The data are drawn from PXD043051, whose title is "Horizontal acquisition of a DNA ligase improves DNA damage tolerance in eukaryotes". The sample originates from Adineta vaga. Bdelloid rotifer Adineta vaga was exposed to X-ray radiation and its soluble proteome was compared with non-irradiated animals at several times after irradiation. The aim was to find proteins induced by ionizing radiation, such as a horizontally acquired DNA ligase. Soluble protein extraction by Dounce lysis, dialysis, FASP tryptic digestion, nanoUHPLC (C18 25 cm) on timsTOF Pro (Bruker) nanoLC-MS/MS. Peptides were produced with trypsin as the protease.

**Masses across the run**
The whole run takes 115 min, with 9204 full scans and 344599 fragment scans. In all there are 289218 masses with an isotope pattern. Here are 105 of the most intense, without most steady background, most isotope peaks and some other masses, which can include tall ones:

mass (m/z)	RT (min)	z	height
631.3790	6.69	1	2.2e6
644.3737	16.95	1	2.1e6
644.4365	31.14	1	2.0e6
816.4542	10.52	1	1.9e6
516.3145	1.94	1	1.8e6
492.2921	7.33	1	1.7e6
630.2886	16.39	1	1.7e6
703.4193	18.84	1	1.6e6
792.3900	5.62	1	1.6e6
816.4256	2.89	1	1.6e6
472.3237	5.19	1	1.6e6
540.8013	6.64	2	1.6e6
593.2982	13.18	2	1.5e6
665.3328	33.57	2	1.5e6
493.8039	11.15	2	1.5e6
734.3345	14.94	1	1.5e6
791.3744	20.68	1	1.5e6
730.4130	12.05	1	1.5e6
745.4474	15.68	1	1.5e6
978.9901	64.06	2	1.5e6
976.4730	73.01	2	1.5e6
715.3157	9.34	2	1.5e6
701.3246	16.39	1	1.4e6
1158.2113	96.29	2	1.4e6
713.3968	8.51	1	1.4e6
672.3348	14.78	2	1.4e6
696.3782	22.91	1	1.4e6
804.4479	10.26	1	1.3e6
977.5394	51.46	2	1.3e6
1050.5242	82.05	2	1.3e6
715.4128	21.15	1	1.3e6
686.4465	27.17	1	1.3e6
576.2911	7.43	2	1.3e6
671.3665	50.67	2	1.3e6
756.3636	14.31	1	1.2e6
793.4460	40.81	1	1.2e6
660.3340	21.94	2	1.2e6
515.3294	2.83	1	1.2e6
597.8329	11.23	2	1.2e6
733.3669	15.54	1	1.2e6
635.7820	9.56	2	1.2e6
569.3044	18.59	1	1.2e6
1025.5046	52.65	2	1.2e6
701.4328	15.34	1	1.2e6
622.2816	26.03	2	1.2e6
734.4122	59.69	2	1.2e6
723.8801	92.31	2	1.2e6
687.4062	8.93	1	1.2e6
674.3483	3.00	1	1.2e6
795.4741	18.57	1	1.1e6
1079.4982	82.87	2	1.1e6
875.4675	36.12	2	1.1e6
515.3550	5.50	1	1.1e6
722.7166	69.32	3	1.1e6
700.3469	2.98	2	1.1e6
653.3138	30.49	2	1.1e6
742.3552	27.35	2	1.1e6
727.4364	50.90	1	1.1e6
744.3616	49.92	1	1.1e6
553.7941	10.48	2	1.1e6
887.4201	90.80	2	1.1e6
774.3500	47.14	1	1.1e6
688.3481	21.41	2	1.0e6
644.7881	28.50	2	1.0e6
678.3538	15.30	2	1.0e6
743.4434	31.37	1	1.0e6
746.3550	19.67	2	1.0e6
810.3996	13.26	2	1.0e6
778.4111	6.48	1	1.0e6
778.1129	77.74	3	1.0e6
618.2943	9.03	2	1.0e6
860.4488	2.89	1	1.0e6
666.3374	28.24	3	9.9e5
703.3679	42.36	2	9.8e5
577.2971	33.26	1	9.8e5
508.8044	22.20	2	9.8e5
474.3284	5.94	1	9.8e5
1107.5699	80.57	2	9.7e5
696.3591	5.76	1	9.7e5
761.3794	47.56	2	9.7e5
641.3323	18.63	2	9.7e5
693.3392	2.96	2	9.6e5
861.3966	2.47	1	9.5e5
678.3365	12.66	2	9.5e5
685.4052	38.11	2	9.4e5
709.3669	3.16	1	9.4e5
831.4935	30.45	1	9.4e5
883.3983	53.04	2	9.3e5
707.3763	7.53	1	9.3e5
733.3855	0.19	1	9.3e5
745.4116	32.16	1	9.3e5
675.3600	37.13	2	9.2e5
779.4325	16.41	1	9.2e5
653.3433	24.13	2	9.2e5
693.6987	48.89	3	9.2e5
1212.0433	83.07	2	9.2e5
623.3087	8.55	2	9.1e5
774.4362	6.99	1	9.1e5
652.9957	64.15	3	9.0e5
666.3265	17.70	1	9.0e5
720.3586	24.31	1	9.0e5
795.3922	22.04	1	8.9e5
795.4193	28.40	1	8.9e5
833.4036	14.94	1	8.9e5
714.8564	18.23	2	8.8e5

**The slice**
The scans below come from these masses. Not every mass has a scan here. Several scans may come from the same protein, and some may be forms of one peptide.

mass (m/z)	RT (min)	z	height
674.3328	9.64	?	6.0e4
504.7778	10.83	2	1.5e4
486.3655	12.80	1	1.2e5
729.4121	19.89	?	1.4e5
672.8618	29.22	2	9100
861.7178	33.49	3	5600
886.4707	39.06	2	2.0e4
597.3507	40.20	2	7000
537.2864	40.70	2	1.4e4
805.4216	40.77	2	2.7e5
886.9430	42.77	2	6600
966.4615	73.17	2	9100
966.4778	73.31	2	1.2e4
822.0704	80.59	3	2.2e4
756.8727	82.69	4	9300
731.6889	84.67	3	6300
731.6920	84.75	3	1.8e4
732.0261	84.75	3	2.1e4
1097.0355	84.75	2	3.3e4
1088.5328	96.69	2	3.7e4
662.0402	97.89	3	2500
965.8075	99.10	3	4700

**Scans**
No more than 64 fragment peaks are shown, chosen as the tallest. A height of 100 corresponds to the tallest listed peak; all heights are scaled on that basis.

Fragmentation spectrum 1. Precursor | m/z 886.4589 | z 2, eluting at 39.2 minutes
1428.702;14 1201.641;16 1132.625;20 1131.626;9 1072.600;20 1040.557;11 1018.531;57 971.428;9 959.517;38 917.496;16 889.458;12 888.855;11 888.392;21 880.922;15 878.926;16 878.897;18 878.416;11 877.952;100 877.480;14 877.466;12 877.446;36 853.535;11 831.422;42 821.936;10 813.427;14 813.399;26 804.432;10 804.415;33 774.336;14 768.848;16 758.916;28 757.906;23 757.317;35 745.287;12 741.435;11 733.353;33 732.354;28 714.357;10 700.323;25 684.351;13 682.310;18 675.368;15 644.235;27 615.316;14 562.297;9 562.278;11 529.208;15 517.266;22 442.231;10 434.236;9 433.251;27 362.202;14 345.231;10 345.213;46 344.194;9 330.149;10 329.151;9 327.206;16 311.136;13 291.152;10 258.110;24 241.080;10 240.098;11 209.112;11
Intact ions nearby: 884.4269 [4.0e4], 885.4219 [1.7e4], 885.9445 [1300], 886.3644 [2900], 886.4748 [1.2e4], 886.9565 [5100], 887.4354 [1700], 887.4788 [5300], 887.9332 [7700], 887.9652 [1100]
Interpreted peaks:
240.10	b2-H2O+
241.08	b2-NH3+
258.11	b2+
311.14	b3-H2O+
327.21	y3-H2O+
329.15	b3+
345.21	y3+
442.23	b4+
517.27	y5+
562.30	b10-H2O++
682.31	b6-H2O+
700.32	b6+
714.36	b13++
732.35	y7+
757.91	y14++
813.40	b7+
813.43	y15-NH3++
821.94	y15++
831.42	y8+
877.45	precursor-H2O++
877.95	precursor-NH3++
959.52	y9+
1040.56	b9+
1072.60	y10+
1201.64	y11+
Best match: EQAIEELKVTNGDPTK (0.99)
From: Uncharacterized protein (EDS130_LOCUS41065, A0A815RDC3, Adineta ricciae)

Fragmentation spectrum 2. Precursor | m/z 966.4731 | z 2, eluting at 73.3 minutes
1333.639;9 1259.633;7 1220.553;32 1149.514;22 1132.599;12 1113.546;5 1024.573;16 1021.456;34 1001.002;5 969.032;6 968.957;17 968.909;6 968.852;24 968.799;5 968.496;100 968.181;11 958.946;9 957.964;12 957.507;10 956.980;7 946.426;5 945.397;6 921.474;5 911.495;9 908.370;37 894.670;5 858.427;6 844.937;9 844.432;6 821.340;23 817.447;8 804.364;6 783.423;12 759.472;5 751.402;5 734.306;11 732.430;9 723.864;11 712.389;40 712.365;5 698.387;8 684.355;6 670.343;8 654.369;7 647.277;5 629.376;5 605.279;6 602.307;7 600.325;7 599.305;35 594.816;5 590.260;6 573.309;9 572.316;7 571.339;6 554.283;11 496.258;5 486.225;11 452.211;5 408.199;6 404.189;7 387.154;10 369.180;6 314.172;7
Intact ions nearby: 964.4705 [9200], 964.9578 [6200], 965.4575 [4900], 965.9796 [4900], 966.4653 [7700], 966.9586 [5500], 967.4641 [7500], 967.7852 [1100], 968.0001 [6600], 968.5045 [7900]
Interpreted peaks:
486.23	b5+
599.31	b6+
712.39	b7+
723.86	y13++
783.42	b8+
911.50	b9+
957.96	precursor-NH3++
1024.57	b10+
1220.55	y11+
1333.64	y12+
Best match: AEVDALIAQLSSSQENEK (0.85)
From: MI domain-containing protein (JYZ213_LOCUS26430, A0A814VM96, Adineta steineri)

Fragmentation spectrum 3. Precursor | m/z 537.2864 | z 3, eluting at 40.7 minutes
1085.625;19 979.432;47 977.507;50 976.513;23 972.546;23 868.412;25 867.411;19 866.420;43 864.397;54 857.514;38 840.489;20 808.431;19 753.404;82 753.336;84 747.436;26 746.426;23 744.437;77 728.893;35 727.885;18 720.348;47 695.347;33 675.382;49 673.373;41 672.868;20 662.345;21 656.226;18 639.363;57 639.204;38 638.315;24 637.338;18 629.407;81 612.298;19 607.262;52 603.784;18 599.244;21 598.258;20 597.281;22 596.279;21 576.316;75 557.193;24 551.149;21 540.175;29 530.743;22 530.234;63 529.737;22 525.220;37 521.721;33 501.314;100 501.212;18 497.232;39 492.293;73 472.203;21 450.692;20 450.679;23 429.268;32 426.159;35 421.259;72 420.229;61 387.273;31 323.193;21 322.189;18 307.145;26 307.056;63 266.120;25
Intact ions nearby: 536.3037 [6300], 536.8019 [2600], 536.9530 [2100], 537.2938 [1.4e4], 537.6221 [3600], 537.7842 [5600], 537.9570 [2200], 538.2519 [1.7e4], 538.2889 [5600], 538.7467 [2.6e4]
Interpreted peaks:
266.12	b2+
387.27	y3+
426.16	b3+
429.27	y7++
497.23	a4+
501.31	y4+
525.22	b4+
603.78	b10-NH3++
612.30	b10++
629.41	y5+
638.32	b5+
672.87	y11++
727.89	y12-H2O++
744.44	y6+
753.34	b6+
840.49	y7-NH3+
857.51	y7+
866.42	b7+
972.55	y8+
1085.63	y9+
Best match: HQC(cam)VLDLN(deam)KNVLR (0.98)
From: Uncharacterized protein (EDS130_LOCUS41065, A0A815RDC3, Adineta ricciae)

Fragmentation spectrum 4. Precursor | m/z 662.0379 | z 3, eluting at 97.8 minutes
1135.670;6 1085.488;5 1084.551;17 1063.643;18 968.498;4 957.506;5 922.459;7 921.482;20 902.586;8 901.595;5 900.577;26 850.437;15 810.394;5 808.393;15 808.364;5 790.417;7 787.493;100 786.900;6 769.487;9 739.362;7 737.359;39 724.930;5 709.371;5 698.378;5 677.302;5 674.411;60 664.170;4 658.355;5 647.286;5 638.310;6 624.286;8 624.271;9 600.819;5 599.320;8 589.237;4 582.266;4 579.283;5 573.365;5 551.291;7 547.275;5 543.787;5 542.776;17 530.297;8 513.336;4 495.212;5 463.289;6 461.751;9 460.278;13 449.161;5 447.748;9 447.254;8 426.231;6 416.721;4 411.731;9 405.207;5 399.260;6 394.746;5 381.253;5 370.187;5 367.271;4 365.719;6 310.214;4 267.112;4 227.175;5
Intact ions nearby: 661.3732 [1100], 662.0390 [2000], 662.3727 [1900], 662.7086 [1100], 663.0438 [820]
Interpreted peaks: none made
Best match: unassigned

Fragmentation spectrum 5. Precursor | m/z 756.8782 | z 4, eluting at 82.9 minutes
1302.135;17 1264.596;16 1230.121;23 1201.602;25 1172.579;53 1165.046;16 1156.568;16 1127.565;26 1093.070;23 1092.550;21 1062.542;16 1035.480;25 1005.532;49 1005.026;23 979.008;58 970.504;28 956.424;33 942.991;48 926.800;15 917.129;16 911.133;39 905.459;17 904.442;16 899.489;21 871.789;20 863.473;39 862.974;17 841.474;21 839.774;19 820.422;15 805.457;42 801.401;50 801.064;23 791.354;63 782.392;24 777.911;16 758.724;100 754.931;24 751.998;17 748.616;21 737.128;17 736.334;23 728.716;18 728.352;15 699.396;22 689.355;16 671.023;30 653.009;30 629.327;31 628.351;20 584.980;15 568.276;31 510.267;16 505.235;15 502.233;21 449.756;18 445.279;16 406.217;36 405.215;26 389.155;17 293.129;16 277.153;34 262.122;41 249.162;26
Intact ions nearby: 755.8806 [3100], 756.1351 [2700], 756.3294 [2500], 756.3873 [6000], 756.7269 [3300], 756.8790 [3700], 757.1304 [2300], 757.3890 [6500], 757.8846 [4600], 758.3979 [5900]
Interpreted peaks: none made
Best match: no peptide assigned

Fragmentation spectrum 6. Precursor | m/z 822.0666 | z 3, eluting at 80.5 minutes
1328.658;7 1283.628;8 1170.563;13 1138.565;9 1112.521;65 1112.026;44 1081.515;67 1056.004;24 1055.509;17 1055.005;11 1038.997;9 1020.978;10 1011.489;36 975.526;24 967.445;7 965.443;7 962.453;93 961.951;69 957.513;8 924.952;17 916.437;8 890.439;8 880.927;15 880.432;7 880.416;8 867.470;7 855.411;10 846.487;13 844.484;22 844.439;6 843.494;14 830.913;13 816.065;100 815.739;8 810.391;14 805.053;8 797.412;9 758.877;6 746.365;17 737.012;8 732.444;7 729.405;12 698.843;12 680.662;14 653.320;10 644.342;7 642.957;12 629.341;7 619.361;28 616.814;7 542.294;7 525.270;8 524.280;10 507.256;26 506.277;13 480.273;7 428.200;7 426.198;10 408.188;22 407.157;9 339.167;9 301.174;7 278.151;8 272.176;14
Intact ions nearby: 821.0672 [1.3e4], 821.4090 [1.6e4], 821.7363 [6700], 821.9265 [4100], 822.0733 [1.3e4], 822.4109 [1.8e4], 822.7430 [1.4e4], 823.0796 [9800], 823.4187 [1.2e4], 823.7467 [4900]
Interpreted peaks: none made
Best match: unknown

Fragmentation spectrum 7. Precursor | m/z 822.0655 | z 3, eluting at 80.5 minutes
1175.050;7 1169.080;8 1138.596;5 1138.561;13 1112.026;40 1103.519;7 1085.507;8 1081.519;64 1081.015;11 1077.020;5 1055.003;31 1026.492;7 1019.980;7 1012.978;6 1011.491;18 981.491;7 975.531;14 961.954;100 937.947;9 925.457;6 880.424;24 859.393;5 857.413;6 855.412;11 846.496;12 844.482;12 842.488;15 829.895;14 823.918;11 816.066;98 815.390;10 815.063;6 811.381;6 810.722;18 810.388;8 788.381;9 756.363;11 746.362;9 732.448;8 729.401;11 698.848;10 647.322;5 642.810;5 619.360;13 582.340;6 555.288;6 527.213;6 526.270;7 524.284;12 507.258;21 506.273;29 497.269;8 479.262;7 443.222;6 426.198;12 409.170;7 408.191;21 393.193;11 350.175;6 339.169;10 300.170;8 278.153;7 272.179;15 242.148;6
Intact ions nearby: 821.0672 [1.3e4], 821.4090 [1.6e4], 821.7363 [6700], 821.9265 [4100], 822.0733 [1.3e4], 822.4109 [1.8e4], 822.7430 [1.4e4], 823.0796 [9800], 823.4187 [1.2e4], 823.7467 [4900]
Interpreted peaks:
242.15	b2+
278.15	y2+
339.17	b3-NH3+
426.20	b4-NH3+
443.22	b4+
506.27	y4+
507.26	y7++
524.28	b5-H2O+
788.38	b14-H2O++
816.07	precursor-H2O+++
880.42	y14++
961.95	y15++
1011.49	y16++
1055.00	y17++
1085.51	b18-NH3++
1103.52	y18-NH3++
1112.03	y18++
Best match: QINSVYAFDLQGDK(me)W(ox)YLDMK (0.15); QINSVYAFD(me)LQGDKWYLDM(ox)K (0.10); QINSVYAFDLQGD(me)KWYLDM(ox)K (0.05)
From: Hydroxysteroid dehydrogenase-like protein 2 (XAT740_LOCUS57381, A0A816FNZ6, Adineta ricciae), if the peptide is right

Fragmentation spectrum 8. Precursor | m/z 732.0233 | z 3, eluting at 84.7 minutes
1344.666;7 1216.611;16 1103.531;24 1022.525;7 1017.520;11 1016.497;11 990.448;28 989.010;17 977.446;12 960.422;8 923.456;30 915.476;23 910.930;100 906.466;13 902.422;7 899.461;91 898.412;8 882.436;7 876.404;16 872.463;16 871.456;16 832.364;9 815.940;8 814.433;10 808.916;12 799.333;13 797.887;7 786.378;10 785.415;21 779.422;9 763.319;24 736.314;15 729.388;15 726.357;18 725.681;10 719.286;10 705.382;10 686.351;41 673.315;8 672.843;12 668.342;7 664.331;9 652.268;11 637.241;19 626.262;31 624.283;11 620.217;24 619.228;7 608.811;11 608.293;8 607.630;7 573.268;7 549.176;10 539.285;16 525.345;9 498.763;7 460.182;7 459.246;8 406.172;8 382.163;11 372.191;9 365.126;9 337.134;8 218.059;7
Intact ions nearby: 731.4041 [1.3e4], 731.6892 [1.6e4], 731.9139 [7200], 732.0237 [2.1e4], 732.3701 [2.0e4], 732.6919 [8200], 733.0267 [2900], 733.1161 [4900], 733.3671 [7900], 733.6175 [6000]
Interpreted peaks:
218.06	b2+
337.13	a3+
365.13	b3+
382.16	y6++
406.17	internal GFSN
549.18	b5-NH3+
608.81	y10++
619.23	b6-H2O+
620.22	b6-NH3+
626.26	y5+
637.24	b6+
664.33	y11-NH3++
672.84	y11++
719.29	b7-NH3+
725.68	precursor-H2O+++
729.39	y12++
736.31	b7+
763.32	y6+
814.43	y14++
832.36	b8-NH3+
871.46	y15++
876.40	y7+
906.47	y16-NH3++
960.42	b9-NH3+
977.45	b9+
990.45	y8+
1103.53	y9+
1216.61	y10+
1344.67	y11+
Best match: C(cam)GFSNAVLQILNLHGC(cam)DFK with an M+1 precursor (0.90)
From: Glutaredoxin-related protein 5, mitochondrial (EDS130_LOCUS13534, A0A814EUY6, Adineta ricciae)

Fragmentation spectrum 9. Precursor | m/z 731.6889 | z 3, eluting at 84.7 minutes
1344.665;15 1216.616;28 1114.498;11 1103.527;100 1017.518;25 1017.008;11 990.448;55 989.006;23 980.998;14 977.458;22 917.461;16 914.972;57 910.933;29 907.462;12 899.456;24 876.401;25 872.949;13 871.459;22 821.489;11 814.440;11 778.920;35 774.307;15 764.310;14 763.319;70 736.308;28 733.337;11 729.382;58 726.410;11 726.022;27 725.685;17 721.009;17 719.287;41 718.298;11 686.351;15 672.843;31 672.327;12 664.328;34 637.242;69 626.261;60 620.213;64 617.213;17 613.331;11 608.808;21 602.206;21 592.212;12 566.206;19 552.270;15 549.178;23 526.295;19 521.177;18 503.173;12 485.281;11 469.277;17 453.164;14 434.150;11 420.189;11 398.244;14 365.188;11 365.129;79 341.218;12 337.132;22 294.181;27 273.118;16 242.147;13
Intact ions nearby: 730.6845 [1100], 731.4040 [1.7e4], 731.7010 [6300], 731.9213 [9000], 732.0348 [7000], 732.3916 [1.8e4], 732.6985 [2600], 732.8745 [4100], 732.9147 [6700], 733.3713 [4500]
Interpreted peaks:
273.12	internal SNA
294.18	y2+
337.13	a3+
341.22	internal VLQ
365.13	b3+
420.19	internal FSNA
434.15	b4-H2O+
469.28	internal QILN
549.18	b5-NH3+
552.27	y9++
566.21	b5+
608.81	y10++
620.21	b6-NH3+
626.26	y5+
637.24	b6+
664.33	y11-NH3++
672.84	y11++
718.30	b7-H2O+
719.29	b7-NH3+
725.69	precursor-H2O+++
726.02	precursor-NH3+++
729.38	y12++
736.31	b7+
763.32	y6+
778.92	y13++
814.44	y14++
871.46	y15++
876.40	y7+
914.97	y16++
977.46	b9+
990.45	y8+
1017.01	y18++
1017.52	y18++ iso1
1103.53	y9+
1216.62	y10+
1344.67	y11+
Best match: C(cam)GFSNAVLQILNLHGC(cam)DFK (0.99)
From: Glutaredoxin-related protein 5, mitochondrial (EDS130_LOCUS13534, A0A814EUY6, Adineta ricciae)

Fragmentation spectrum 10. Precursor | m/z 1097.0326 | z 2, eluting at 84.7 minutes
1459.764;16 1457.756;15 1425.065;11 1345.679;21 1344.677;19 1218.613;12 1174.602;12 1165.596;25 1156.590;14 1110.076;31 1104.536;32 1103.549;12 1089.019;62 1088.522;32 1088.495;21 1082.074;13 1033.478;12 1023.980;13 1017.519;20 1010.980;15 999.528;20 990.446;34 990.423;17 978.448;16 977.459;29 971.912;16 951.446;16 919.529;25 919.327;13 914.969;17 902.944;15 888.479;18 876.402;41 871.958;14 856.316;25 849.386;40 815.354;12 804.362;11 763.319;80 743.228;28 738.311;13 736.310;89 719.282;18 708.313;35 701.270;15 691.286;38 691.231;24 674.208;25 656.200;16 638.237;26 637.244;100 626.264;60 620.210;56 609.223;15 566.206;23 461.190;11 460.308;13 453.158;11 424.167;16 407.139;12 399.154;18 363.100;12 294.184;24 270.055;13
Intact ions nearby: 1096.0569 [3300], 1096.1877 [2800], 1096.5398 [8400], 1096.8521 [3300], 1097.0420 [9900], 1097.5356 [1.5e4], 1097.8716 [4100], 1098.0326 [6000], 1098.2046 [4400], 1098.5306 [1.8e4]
The same neutral mass as scan 9, at another charge and at about the same time. The peaks in common include scan 9's y2+, y5+, y6+, y7+, y8+, y9+, y11+ and y16++.
Interpreted peaks:
294.18	y2+
566.21	b5+
609.22	y5-NH3+
620.21	b6-NH3+
626.26	y5+
637.24	b6+
708.31	a7+
719.28	b7-NH3+
736.31	b7+
763.32	y6+
849.39	b8+
876.40	y7+
914.97	y16++
977.46	b9+
990.45	y8+
1023.98	b18++
1088.52	precursor-NH3++
1089.02	precursor-NH3++ iso1
1103.55	y9+
1344.68	y11+
1345.68	y11+ iso1
1457.76	y12+
Best match: C(cam)GFSNAVLQILNLHGC(cam)DFK (0.99)
From: Glutaredoxin-related protein 5, mitochondrial (EDS130_LOCUS13534, A0A814EUY6, Adineta ricciae)

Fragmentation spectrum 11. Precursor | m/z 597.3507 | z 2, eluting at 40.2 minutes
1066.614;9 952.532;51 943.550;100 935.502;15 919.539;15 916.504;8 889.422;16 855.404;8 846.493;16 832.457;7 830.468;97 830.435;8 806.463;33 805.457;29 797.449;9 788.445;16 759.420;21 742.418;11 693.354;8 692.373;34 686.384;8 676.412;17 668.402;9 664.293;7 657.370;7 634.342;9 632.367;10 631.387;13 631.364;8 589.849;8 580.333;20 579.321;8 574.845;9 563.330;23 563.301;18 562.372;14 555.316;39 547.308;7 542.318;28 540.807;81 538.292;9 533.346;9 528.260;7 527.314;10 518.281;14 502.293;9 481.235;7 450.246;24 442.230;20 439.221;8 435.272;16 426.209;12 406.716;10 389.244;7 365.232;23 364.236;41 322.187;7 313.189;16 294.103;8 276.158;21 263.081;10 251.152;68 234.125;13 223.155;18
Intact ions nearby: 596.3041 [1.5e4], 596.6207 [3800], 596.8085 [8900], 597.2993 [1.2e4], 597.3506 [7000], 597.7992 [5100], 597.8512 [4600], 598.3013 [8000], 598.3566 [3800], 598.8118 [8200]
Interpreted peaks:
223.16	a2+
251.15	b2+
276.16	y2+
313.19	internal LAQ
322.19	internal HLA
364.24	b3+
389.24	y3+
435.27	b4+
442.23	internal AQLE
450.25	internal HLAQ
518.28	y4+
540.81	y9++
563.33	b5+
631.36	y5+
676.41	b6+
759.42	y6+
788.45	b7-NH3+
805.46	b7+
830.47	y7+
943.55	y8+
Best match: IHLAQLEIEK (0.99)
From: a variant or close relative of Uncharacterized protein (EDS130_LOCUS41065, A0A815RDC3, Adineta ricciae)

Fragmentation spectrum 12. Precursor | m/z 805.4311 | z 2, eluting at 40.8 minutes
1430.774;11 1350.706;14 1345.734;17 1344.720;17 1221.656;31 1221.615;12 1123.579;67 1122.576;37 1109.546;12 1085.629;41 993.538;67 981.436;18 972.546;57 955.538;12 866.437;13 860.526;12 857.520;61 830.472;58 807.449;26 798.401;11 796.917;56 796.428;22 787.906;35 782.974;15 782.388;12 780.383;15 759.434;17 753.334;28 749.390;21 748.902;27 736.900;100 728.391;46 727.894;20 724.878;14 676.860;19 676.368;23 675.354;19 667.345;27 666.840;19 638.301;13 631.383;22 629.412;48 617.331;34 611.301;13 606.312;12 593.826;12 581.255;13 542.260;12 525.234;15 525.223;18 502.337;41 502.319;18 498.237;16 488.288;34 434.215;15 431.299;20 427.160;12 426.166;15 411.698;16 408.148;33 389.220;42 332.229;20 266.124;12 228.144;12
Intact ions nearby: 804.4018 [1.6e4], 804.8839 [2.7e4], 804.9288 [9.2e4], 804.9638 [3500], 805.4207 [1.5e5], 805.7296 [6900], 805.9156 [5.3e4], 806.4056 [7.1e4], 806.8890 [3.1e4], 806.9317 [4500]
Same neutral mass as scan 3, in a different charge state and at about the same time. Shared peaks include that scan's b2+, b4+, b5+, b6+, y5+, y7+, y8+ and y9+.
Interpreted peaks:
266.12	b2+
408.15	b3-H2O+
525.22	b4+
629.41	y5+
638.30	b5+
727.89	y12-H2O++
728.39	y12-NH3++
736.90	y12++
753.33	b6+
796.43	precursor-H2O++
796.92	precursor-NH3++
857.52	y7+
955.54	y8-NH3+
972.55	y8+
981.44	b8+
1085.63	y9+
1109.55	b9+
1344.72	y11+
1345.73	y11+ iso1
Best match: HQC(cam)VLDLN(deam)KNVLR (0.98)
From: Uncharacterized protein (EDS130_LOCUS41065, A0A815RDC3, Adineta ricciae)

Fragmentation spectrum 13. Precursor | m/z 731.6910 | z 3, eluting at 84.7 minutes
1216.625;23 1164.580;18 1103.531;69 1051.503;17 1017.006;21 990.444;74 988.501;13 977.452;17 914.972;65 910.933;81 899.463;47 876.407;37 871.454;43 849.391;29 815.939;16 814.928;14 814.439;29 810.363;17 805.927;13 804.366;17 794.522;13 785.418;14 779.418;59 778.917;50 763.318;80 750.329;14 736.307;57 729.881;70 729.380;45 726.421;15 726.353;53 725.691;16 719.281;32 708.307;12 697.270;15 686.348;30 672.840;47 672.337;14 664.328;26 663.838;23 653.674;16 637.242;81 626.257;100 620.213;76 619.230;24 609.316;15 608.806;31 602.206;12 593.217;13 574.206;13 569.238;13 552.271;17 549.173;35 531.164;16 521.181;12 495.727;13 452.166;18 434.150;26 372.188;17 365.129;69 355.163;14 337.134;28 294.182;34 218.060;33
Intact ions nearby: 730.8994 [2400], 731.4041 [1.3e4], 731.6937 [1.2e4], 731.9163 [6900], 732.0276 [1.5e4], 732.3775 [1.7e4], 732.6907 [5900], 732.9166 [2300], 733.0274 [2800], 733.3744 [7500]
The same neutral mass as scan 10, at another charge and at about the same time. The peaks in common include scan 10's b9+, y2+, y5+, y6+, y7+, y8+, y9+ and y16++.
Interpreted peaks:
218.06	b2+
294.18	y2+
337.13	a3+
365.13	b3+
372.19	internal SNAV
434.15	b4-H2O+
452.17	b4+
495.73	y8++
549.17	b5-NH3+
552.27	y9++
569.24	y4+
608.81	y10++
619.23	b6-H2O+
620.21	b6-NH3+
626.26	y5+
637.24	b6+
663.84	y11-H2O++
664.33	y11-NH3++
672.84	y11++
719.28	b7-NH3+
725.69	precursor-H2O+++
729.38	y12++
729.88	y12++ iso1
736.31	b7+
763.32	y6+
778.92	y13++
779.42	y13++ iso1
805.93	y14-NH3++
814.44	y14++
849.39	b8+
871.45	y15++
876.41	y7+
914.97	y16++
977.45	b9+
988.50	y17++
990.44	y8+
1017.01	y18++
1103.53	y9+
1216.63	y10+
Best match: C(cam)GFSNAVLQILNLHGC(cam)DFK (0.99)
From: Glutaredoxin-related protein 5, mitochondrial (EDS130_LOCUS13534, A0A814EUY6, Adineta ricciae)

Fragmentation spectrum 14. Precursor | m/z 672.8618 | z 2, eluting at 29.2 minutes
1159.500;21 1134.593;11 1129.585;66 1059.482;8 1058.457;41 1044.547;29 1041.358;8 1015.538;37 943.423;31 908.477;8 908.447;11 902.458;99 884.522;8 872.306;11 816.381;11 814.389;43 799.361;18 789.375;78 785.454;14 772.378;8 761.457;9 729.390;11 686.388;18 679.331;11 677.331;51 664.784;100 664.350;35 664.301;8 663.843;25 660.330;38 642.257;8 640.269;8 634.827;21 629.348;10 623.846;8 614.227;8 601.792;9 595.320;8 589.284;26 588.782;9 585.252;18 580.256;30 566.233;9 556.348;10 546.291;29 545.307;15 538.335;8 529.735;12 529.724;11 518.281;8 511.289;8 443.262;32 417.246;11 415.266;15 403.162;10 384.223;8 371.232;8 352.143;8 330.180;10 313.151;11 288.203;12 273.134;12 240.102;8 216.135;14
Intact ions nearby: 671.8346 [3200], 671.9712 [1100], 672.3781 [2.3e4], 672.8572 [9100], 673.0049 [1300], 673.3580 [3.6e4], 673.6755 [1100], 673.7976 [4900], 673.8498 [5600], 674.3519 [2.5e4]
Interpreted peaks:
216.14	b2+
288.20	y2+
313.15	b3-NH3+
330.18	b3+
415.27	a4+
443.26	b4+
538.34	b5-H2O+
545.31	y4+
556.35	b5+
629.35	y10++
660.33	y5+
664.35	precursor-NH3++
789.38	y6+
902.46	y7+
1015.54	y8+
1129.59	y9+
Best match: SKNILEDEQLR (0.99)
From: Glutaredoxin-related protein 5, mitochondrial (EDS130_LOCUS13534, A0A814EUY6, Adineta ricciae)
Likely co-fragmented peptide: HYC(cam)VVESPVVR, 2+, precursor 672.84. Ions: y6+ 686.39, y7+ 785.45, y8+ 884.52, y9+ 1044.55

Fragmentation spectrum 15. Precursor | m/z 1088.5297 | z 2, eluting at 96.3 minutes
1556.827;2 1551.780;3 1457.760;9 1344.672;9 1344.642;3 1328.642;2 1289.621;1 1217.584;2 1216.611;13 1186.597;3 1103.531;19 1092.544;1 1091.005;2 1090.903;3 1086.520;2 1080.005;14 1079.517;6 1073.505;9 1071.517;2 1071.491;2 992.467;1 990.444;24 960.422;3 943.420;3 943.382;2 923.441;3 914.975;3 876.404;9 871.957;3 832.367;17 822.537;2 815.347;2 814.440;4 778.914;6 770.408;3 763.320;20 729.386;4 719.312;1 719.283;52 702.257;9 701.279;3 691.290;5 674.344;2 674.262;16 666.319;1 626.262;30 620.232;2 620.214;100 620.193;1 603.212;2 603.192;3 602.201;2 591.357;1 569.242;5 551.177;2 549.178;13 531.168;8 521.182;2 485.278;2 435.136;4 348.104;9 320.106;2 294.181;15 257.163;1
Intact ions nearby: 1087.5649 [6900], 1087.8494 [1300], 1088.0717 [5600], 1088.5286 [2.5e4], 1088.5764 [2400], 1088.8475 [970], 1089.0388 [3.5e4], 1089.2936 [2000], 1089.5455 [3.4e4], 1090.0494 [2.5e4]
Relative to scan 9, this peptide measures about 17.00 Da lighter. The peaks in common include that scan's y8+, y9+, y10+, y11+, y12++, y13++, y14++ and y16++.
Interpreted peaks:
294.18	y2+
320.11	a3+
348.10	b3+
435.14	b4+
521.18	a5+
531.17	b5-H2O+
549.18	b5+
569.24	y4+
602.20	b6-H2O+
603.19	b6-NH3+
620.21	b6+
626.26	y5+
691.29	a7+
701.28	b7-H2O+
702.26	b7-NH3+
719.28	b7+
729.39	y12++
763.32	y6+
770.41	y13-NH3++
778.91	y13++
814.44	y14++
815.35	b8-NH3+
832.37	b8+
876.40	y7+
914.98	y16++
960.42	b9+
990.44	y8+
1073.51	b10+
1079.52	precursor-H2O++
1080.01	precursor-NH3++
1103.53	y9+
1186.60	b11+
1216.61	y10+
1344.67	y11+
1457.76	y12+
1556.83	y13+
Best match: C(pyrocam)GFSNAVLQILNLHGC(cam)DFK (0.70)
From: Glutaredoxin-related protein 5, mitochondrial (EDS130_LOCUS13534, A0A814EUY6, Adineta ricciae), if the peptide is right

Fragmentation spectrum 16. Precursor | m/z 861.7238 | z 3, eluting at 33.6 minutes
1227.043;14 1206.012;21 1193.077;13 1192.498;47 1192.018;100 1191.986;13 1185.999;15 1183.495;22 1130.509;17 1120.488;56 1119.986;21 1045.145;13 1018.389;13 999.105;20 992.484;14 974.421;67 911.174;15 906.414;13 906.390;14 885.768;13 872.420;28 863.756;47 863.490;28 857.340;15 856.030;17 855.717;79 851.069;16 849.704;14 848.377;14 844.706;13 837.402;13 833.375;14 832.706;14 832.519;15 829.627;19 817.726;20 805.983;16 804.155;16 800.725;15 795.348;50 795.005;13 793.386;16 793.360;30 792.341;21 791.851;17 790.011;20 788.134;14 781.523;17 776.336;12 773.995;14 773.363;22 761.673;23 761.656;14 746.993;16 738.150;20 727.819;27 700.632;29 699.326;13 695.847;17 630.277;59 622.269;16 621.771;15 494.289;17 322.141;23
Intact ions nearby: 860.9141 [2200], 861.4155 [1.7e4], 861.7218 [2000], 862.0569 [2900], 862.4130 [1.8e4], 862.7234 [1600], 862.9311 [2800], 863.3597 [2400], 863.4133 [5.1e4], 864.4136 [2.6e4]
Interpreted peaks: none made
Best match: no peptide assigned

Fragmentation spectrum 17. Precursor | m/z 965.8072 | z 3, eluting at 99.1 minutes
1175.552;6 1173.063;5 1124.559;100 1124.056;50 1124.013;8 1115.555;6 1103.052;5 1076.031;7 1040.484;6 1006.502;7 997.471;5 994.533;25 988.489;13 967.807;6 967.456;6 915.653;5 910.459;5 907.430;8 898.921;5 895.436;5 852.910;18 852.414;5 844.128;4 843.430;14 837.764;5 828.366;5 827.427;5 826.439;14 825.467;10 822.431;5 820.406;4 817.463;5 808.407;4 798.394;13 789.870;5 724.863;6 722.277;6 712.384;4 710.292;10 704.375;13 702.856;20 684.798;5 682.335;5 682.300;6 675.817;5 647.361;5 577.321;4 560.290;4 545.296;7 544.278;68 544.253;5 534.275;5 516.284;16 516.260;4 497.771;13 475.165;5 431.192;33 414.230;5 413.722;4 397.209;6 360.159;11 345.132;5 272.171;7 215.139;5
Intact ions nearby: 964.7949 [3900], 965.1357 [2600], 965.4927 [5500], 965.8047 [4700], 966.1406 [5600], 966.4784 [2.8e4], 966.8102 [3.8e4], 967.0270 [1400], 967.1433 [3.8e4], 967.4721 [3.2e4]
Interpreted peaks:
516.26	y4-H2O+
534.28	y4+
560.29	b10++
647.36	y5+
682.34	b12++
702.86	y12++
704.38	y6+
817.46	y7+
820.41	b7+
907.43	b8+
988.49	b9-H2O+
1006.50	b9+
1173.06	b21-NH3++
Best match: HYFATSLSVLEDQPMDMLLGLDMLR (0.90)
From: Uncharacterized protein (EDS130_LOCUS41065, A0A815RDC3, Adineta ricciae)

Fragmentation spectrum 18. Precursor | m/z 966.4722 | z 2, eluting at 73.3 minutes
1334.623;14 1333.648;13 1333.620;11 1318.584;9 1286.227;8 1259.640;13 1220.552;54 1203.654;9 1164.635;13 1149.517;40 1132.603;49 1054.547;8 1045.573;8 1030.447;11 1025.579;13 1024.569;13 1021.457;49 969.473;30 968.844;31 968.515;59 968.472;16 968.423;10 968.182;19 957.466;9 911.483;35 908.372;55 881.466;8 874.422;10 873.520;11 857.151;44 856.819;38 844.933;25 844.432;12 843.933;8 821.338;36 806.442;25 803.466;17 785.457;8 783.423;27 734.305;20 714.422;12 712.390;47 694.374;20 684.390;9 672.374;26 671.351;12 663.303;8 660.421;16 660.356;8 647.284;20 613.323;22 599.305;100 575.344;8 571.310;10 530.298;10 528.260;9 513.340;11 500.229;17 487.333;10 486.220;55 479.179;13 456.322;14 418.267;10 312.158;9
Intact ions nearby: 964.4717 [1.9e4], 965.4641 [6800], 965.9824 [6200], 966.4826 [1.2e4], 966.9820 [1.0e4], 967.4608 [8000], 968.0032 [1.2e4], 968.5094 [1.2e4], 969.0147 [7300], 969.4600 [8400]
Same precursor as scan 2 and at about the same time. Recurring here: scan 2's b5+, b6+, b7+, b8+, b9+, b10+, y11+ and y12+.
Interpreted peaks:
486.22	b5+
571.31	a6+
599.31	b6+
684.39	a7+
694.37	b7-H2O+
712.39	b7+
783.42	b8+
911.48	b9+
957.47	precursor-H2O++
1024.57	b10+
1025.58	b10+ iso1
1149.52	y10+
1220.55	y11+
1333.65	y12+
Best match: AEVDALIAQLSSSQENEK (0.90)
From: MI domain-containing protein (JYZ213_LOCUS26430, A0A814VM96, Adineta steineri)

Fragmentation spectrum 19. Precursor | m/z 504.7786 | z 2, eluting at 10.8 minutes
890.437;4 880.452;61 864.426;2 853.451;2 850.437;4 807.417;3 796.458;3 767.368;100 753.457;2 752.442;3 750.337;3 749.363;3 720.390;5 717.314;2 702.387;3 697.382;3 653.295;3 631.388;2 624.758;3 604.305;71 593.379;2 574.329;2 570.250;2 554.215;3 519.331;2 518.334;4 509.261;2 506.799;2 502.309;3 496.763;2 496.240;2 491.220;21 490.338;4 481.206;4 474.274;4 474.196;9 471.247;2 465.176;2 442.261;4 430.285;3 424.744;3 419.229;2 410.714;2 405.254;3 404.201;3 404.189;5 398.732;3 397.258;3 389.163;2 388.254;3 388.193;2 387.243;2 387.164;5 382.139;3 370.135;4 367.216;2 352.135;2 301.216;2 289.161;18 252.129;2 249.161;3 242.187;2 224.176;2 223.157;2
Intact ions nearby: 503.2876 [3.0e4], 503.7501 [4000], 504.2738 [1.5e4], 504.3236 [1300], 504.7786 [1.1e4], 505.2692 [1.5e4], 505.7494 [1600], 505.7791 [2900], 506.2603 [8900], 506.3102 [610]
Interpreted peaks:
224.18	b2-H2O+
242.19	b2+
289.16	y2+
387.16	y3-NH3+
387.24	b3-H2O+
404.19	y3+
405.25	b3+
474.20	y4-NH3+
490.34	a4+
491.22	y4+
518.33	b4+
604.31	y5+
702.39	b6-H2O+
720.39	b6+
749.36	y6-H2O+
750.34	y6-NH3+
767.37	y6+
880.45	y7+
Best match: KLYLSDNR (0.99)
From: Uncharacterized protein (EDS130_LOCUS41065, A0A815RDC3, Adineta ricciae)

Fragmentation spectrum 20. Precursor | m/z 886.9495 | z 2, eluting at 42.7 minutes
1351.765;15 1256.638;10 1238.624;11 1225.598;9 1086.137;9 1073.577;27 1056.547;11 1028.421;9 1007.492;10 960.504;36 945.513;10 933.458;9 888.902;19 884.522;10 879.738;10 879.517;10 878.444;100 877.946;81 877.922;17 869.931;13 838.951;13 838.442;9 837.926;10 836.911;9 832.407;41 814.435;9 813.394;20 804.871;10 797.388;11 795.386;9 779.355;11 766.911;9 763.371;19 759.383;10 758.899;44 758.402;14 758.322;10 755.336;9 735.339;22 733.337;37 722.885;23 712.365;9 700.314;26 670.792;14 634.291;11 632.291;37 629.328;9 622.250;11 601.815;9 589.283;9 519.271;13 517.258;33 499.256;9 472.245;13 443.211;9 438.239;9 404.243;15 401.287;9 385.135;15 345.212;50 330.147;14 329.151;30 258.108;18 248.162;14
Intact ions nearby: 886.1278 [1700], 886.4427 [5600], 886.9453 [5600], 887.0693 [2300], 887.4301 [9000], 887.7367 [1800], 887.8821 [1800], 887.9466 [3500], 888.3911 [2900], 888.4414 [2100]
Compared with scan 1, the neutral mass is about 0.98 Da heavier. The peaks in common include that scan's b2+, b3+, b6+, b7+, y3+ and y5+. Shifted by that mass, divided by the ion's charge: scan 1's y7+ to 733.34, y8+ to 832.41, y9+ to 960.50, y10+ to 1073.58, y14++ to 758.40.
Interpreted peaks:
248.16	y2+
258.11	b2+
329.15	b3+
345.21	y3+
385.14	internal N(deam)GDP
443.21	y4-NH3+
472.25	y9-NH3++
499.26	y5-H2O+
517.26	y5+
601.82	y11++
632.29	y6+
700.31	b6+
722.89	y13++
733.34	y7+
758.40	y14++
763.37	b14++
795.39	b7-H2O+
813.39	b7+
832.41	y8+
877.95	precursor-H2O++
878.44	precursor-NH3++
960.50	y9+
1056.55	y10-NH3+
1073.58	y10+
1238.62	b11-H2O+
1256.64	b11+
Best match: EQAIEELKVTN(deam)GDPTK (0.99)
From: Uncharacterized protein (EDS130_LOCUS41065, A0A815RDC3, Adineta ricciae)

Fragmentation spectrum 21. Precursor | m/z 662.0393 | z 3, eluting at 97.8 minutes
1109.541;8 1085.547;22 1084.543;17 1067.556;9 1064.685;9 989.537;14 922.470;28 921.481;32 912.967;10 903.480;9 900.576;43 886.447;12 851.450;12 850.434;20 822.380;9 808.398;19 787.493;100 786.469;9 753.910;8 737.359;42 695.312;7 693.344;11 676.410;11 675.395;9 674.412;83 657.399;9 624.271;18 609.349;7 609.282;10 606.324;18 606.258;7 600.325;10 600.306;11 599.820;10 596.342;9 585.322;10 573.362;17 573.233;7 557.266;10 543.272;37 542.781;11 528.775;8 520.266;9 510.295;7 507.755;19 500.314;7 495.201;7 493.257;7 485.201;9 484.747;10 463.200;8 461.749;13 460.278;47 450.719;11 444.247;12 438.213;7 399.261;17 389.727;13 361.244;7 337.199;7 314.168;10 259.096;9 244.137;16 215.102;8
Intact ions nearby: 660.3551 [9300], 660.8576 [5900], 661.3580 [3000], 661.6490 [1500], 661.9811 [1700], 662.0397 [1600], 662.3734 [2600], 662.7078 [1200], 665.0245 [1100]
Interpreted peaks:
438.21	b4+
542.78	b10++
573.36	y5+
606.26	b6-H2O+
624.27	b6+
674.41	y6+
737.36	b7+
787.49	y7+
850.43	b8+
900.58	y8+
903.48	b9-H2O+
921.48	b9+
1084.54	b10+
1085.55	b10+ iso1
Best match: KHGDGELLAYIITVALE(me)K (0.50)
From: MI domain-containing protein (JYZ213_LOCUS26430, A0A814VM96, Adineta steineri), if the peptide is right

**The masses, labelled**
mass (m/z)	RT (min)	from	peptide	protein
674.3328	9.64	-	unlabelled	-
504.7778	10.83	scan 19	KLYLSDNR	Uncharacterized protein (A0A815RDC3)
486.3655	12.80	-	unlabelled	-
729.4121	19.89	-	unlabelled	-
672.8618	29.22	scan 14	SKNILEDEQLR	Glutaredoxin-related protein 5, mitochondrial (A0A814EUY6)
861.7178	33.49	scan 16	unlabelled	-
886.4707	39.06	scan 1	EQAIEELKVTNGDPTK	Uncharacterized protein (A0A815RDC3)
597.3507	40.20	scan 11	IHLAQLEIEK	a variant or close relative of Uncharacterized protein (A0A815RDC3)
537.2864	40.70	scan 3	HQC(cam)VLDLN(deam)KNVLR	Uncharacterized protein (A0A815RDC3)
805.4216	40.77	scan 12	HQC(cam)VLDLN(deam)KNVLR	Uncharacterized protein (A0A815RDC3)
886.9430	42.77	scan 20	EQAIEELKVTN(deam)GDPTK	Uncharacterized protein (A0A815RDC3)
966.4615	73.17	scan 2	AEVDALIAQLSSSQENEK	MI domain-containing protein (A0A814VM96)
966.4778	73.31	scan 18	AEVDALIAQLSSSQENEK	MI domain-containing protein (A0A814VM96)
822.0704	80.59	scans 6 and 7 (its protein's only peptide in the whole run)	QINSVYAFDLQGDK(me)W(ox)YLDMK (only a guess)	Hydroxysteroid dehydrogenase-like protein 2 (A0A816FNZ6), if the peptide is right (rests on one peptide)
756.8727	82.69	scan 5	unlabelled	-
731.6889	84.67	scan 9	C(cam)GFSNAVLQILNLHGC(cam)DFK	Glutaredoxin-related protein 5, mitochondrial (A0A814EUY6)
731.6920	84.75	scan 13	C(cam)GFSNAVLQILNLHGC(cam)DFK	Glutaredoxin-related protein 5, mitochondrial (A0A814EUY6)
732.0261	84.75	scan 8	C(cam)GFSNAVLQILNLHGC(cam)DFK with an M+1 precursor	Glutaredoxin-related protein 5, mitochondrial (A0A814EUY6)
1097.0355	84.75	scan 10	C(cam)GFSNAVLQILNLHGC(cam)DFK	Glutaredoxin-related protein 5, mitochondrial (A0A814EUY6)
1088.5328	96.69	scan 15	C(pyrocam)GFSNAVLQILNLHGC(cam)DFK (uncertain)	Glutaredoxin-related protein 5, mitochondrial (A0A814EUY6), if the peptide is right
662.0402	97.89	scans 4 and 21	KHGDGELLAYIITVALE(me)K (uncertain)	MI domain-containing protein (A0A814VM96), if the peptide is right
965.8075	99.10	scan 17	HYFATSLSVLEDQPMDMLLGLDMLR	Uncharacterized protein (A0A815RDC3)

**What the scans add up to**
- Scans 1, 3, 11, 12, 17, 19 and 20: 5 peptides of Uncharacterized protein (EDS130_LOCUS41065, A0A815RDC3, Adineta ricciae) or of its close relatives.
- Scans 8, 9, 10, 13 and 14: 2 peptides of Glutaredoxin-related protein 5, mitochondrial (EDS130_LOCUS13534, A0A814EUY6, Adineta ricciae). These scans cover residues 70-99 of its 161 residues. Scan 15 may belong here too.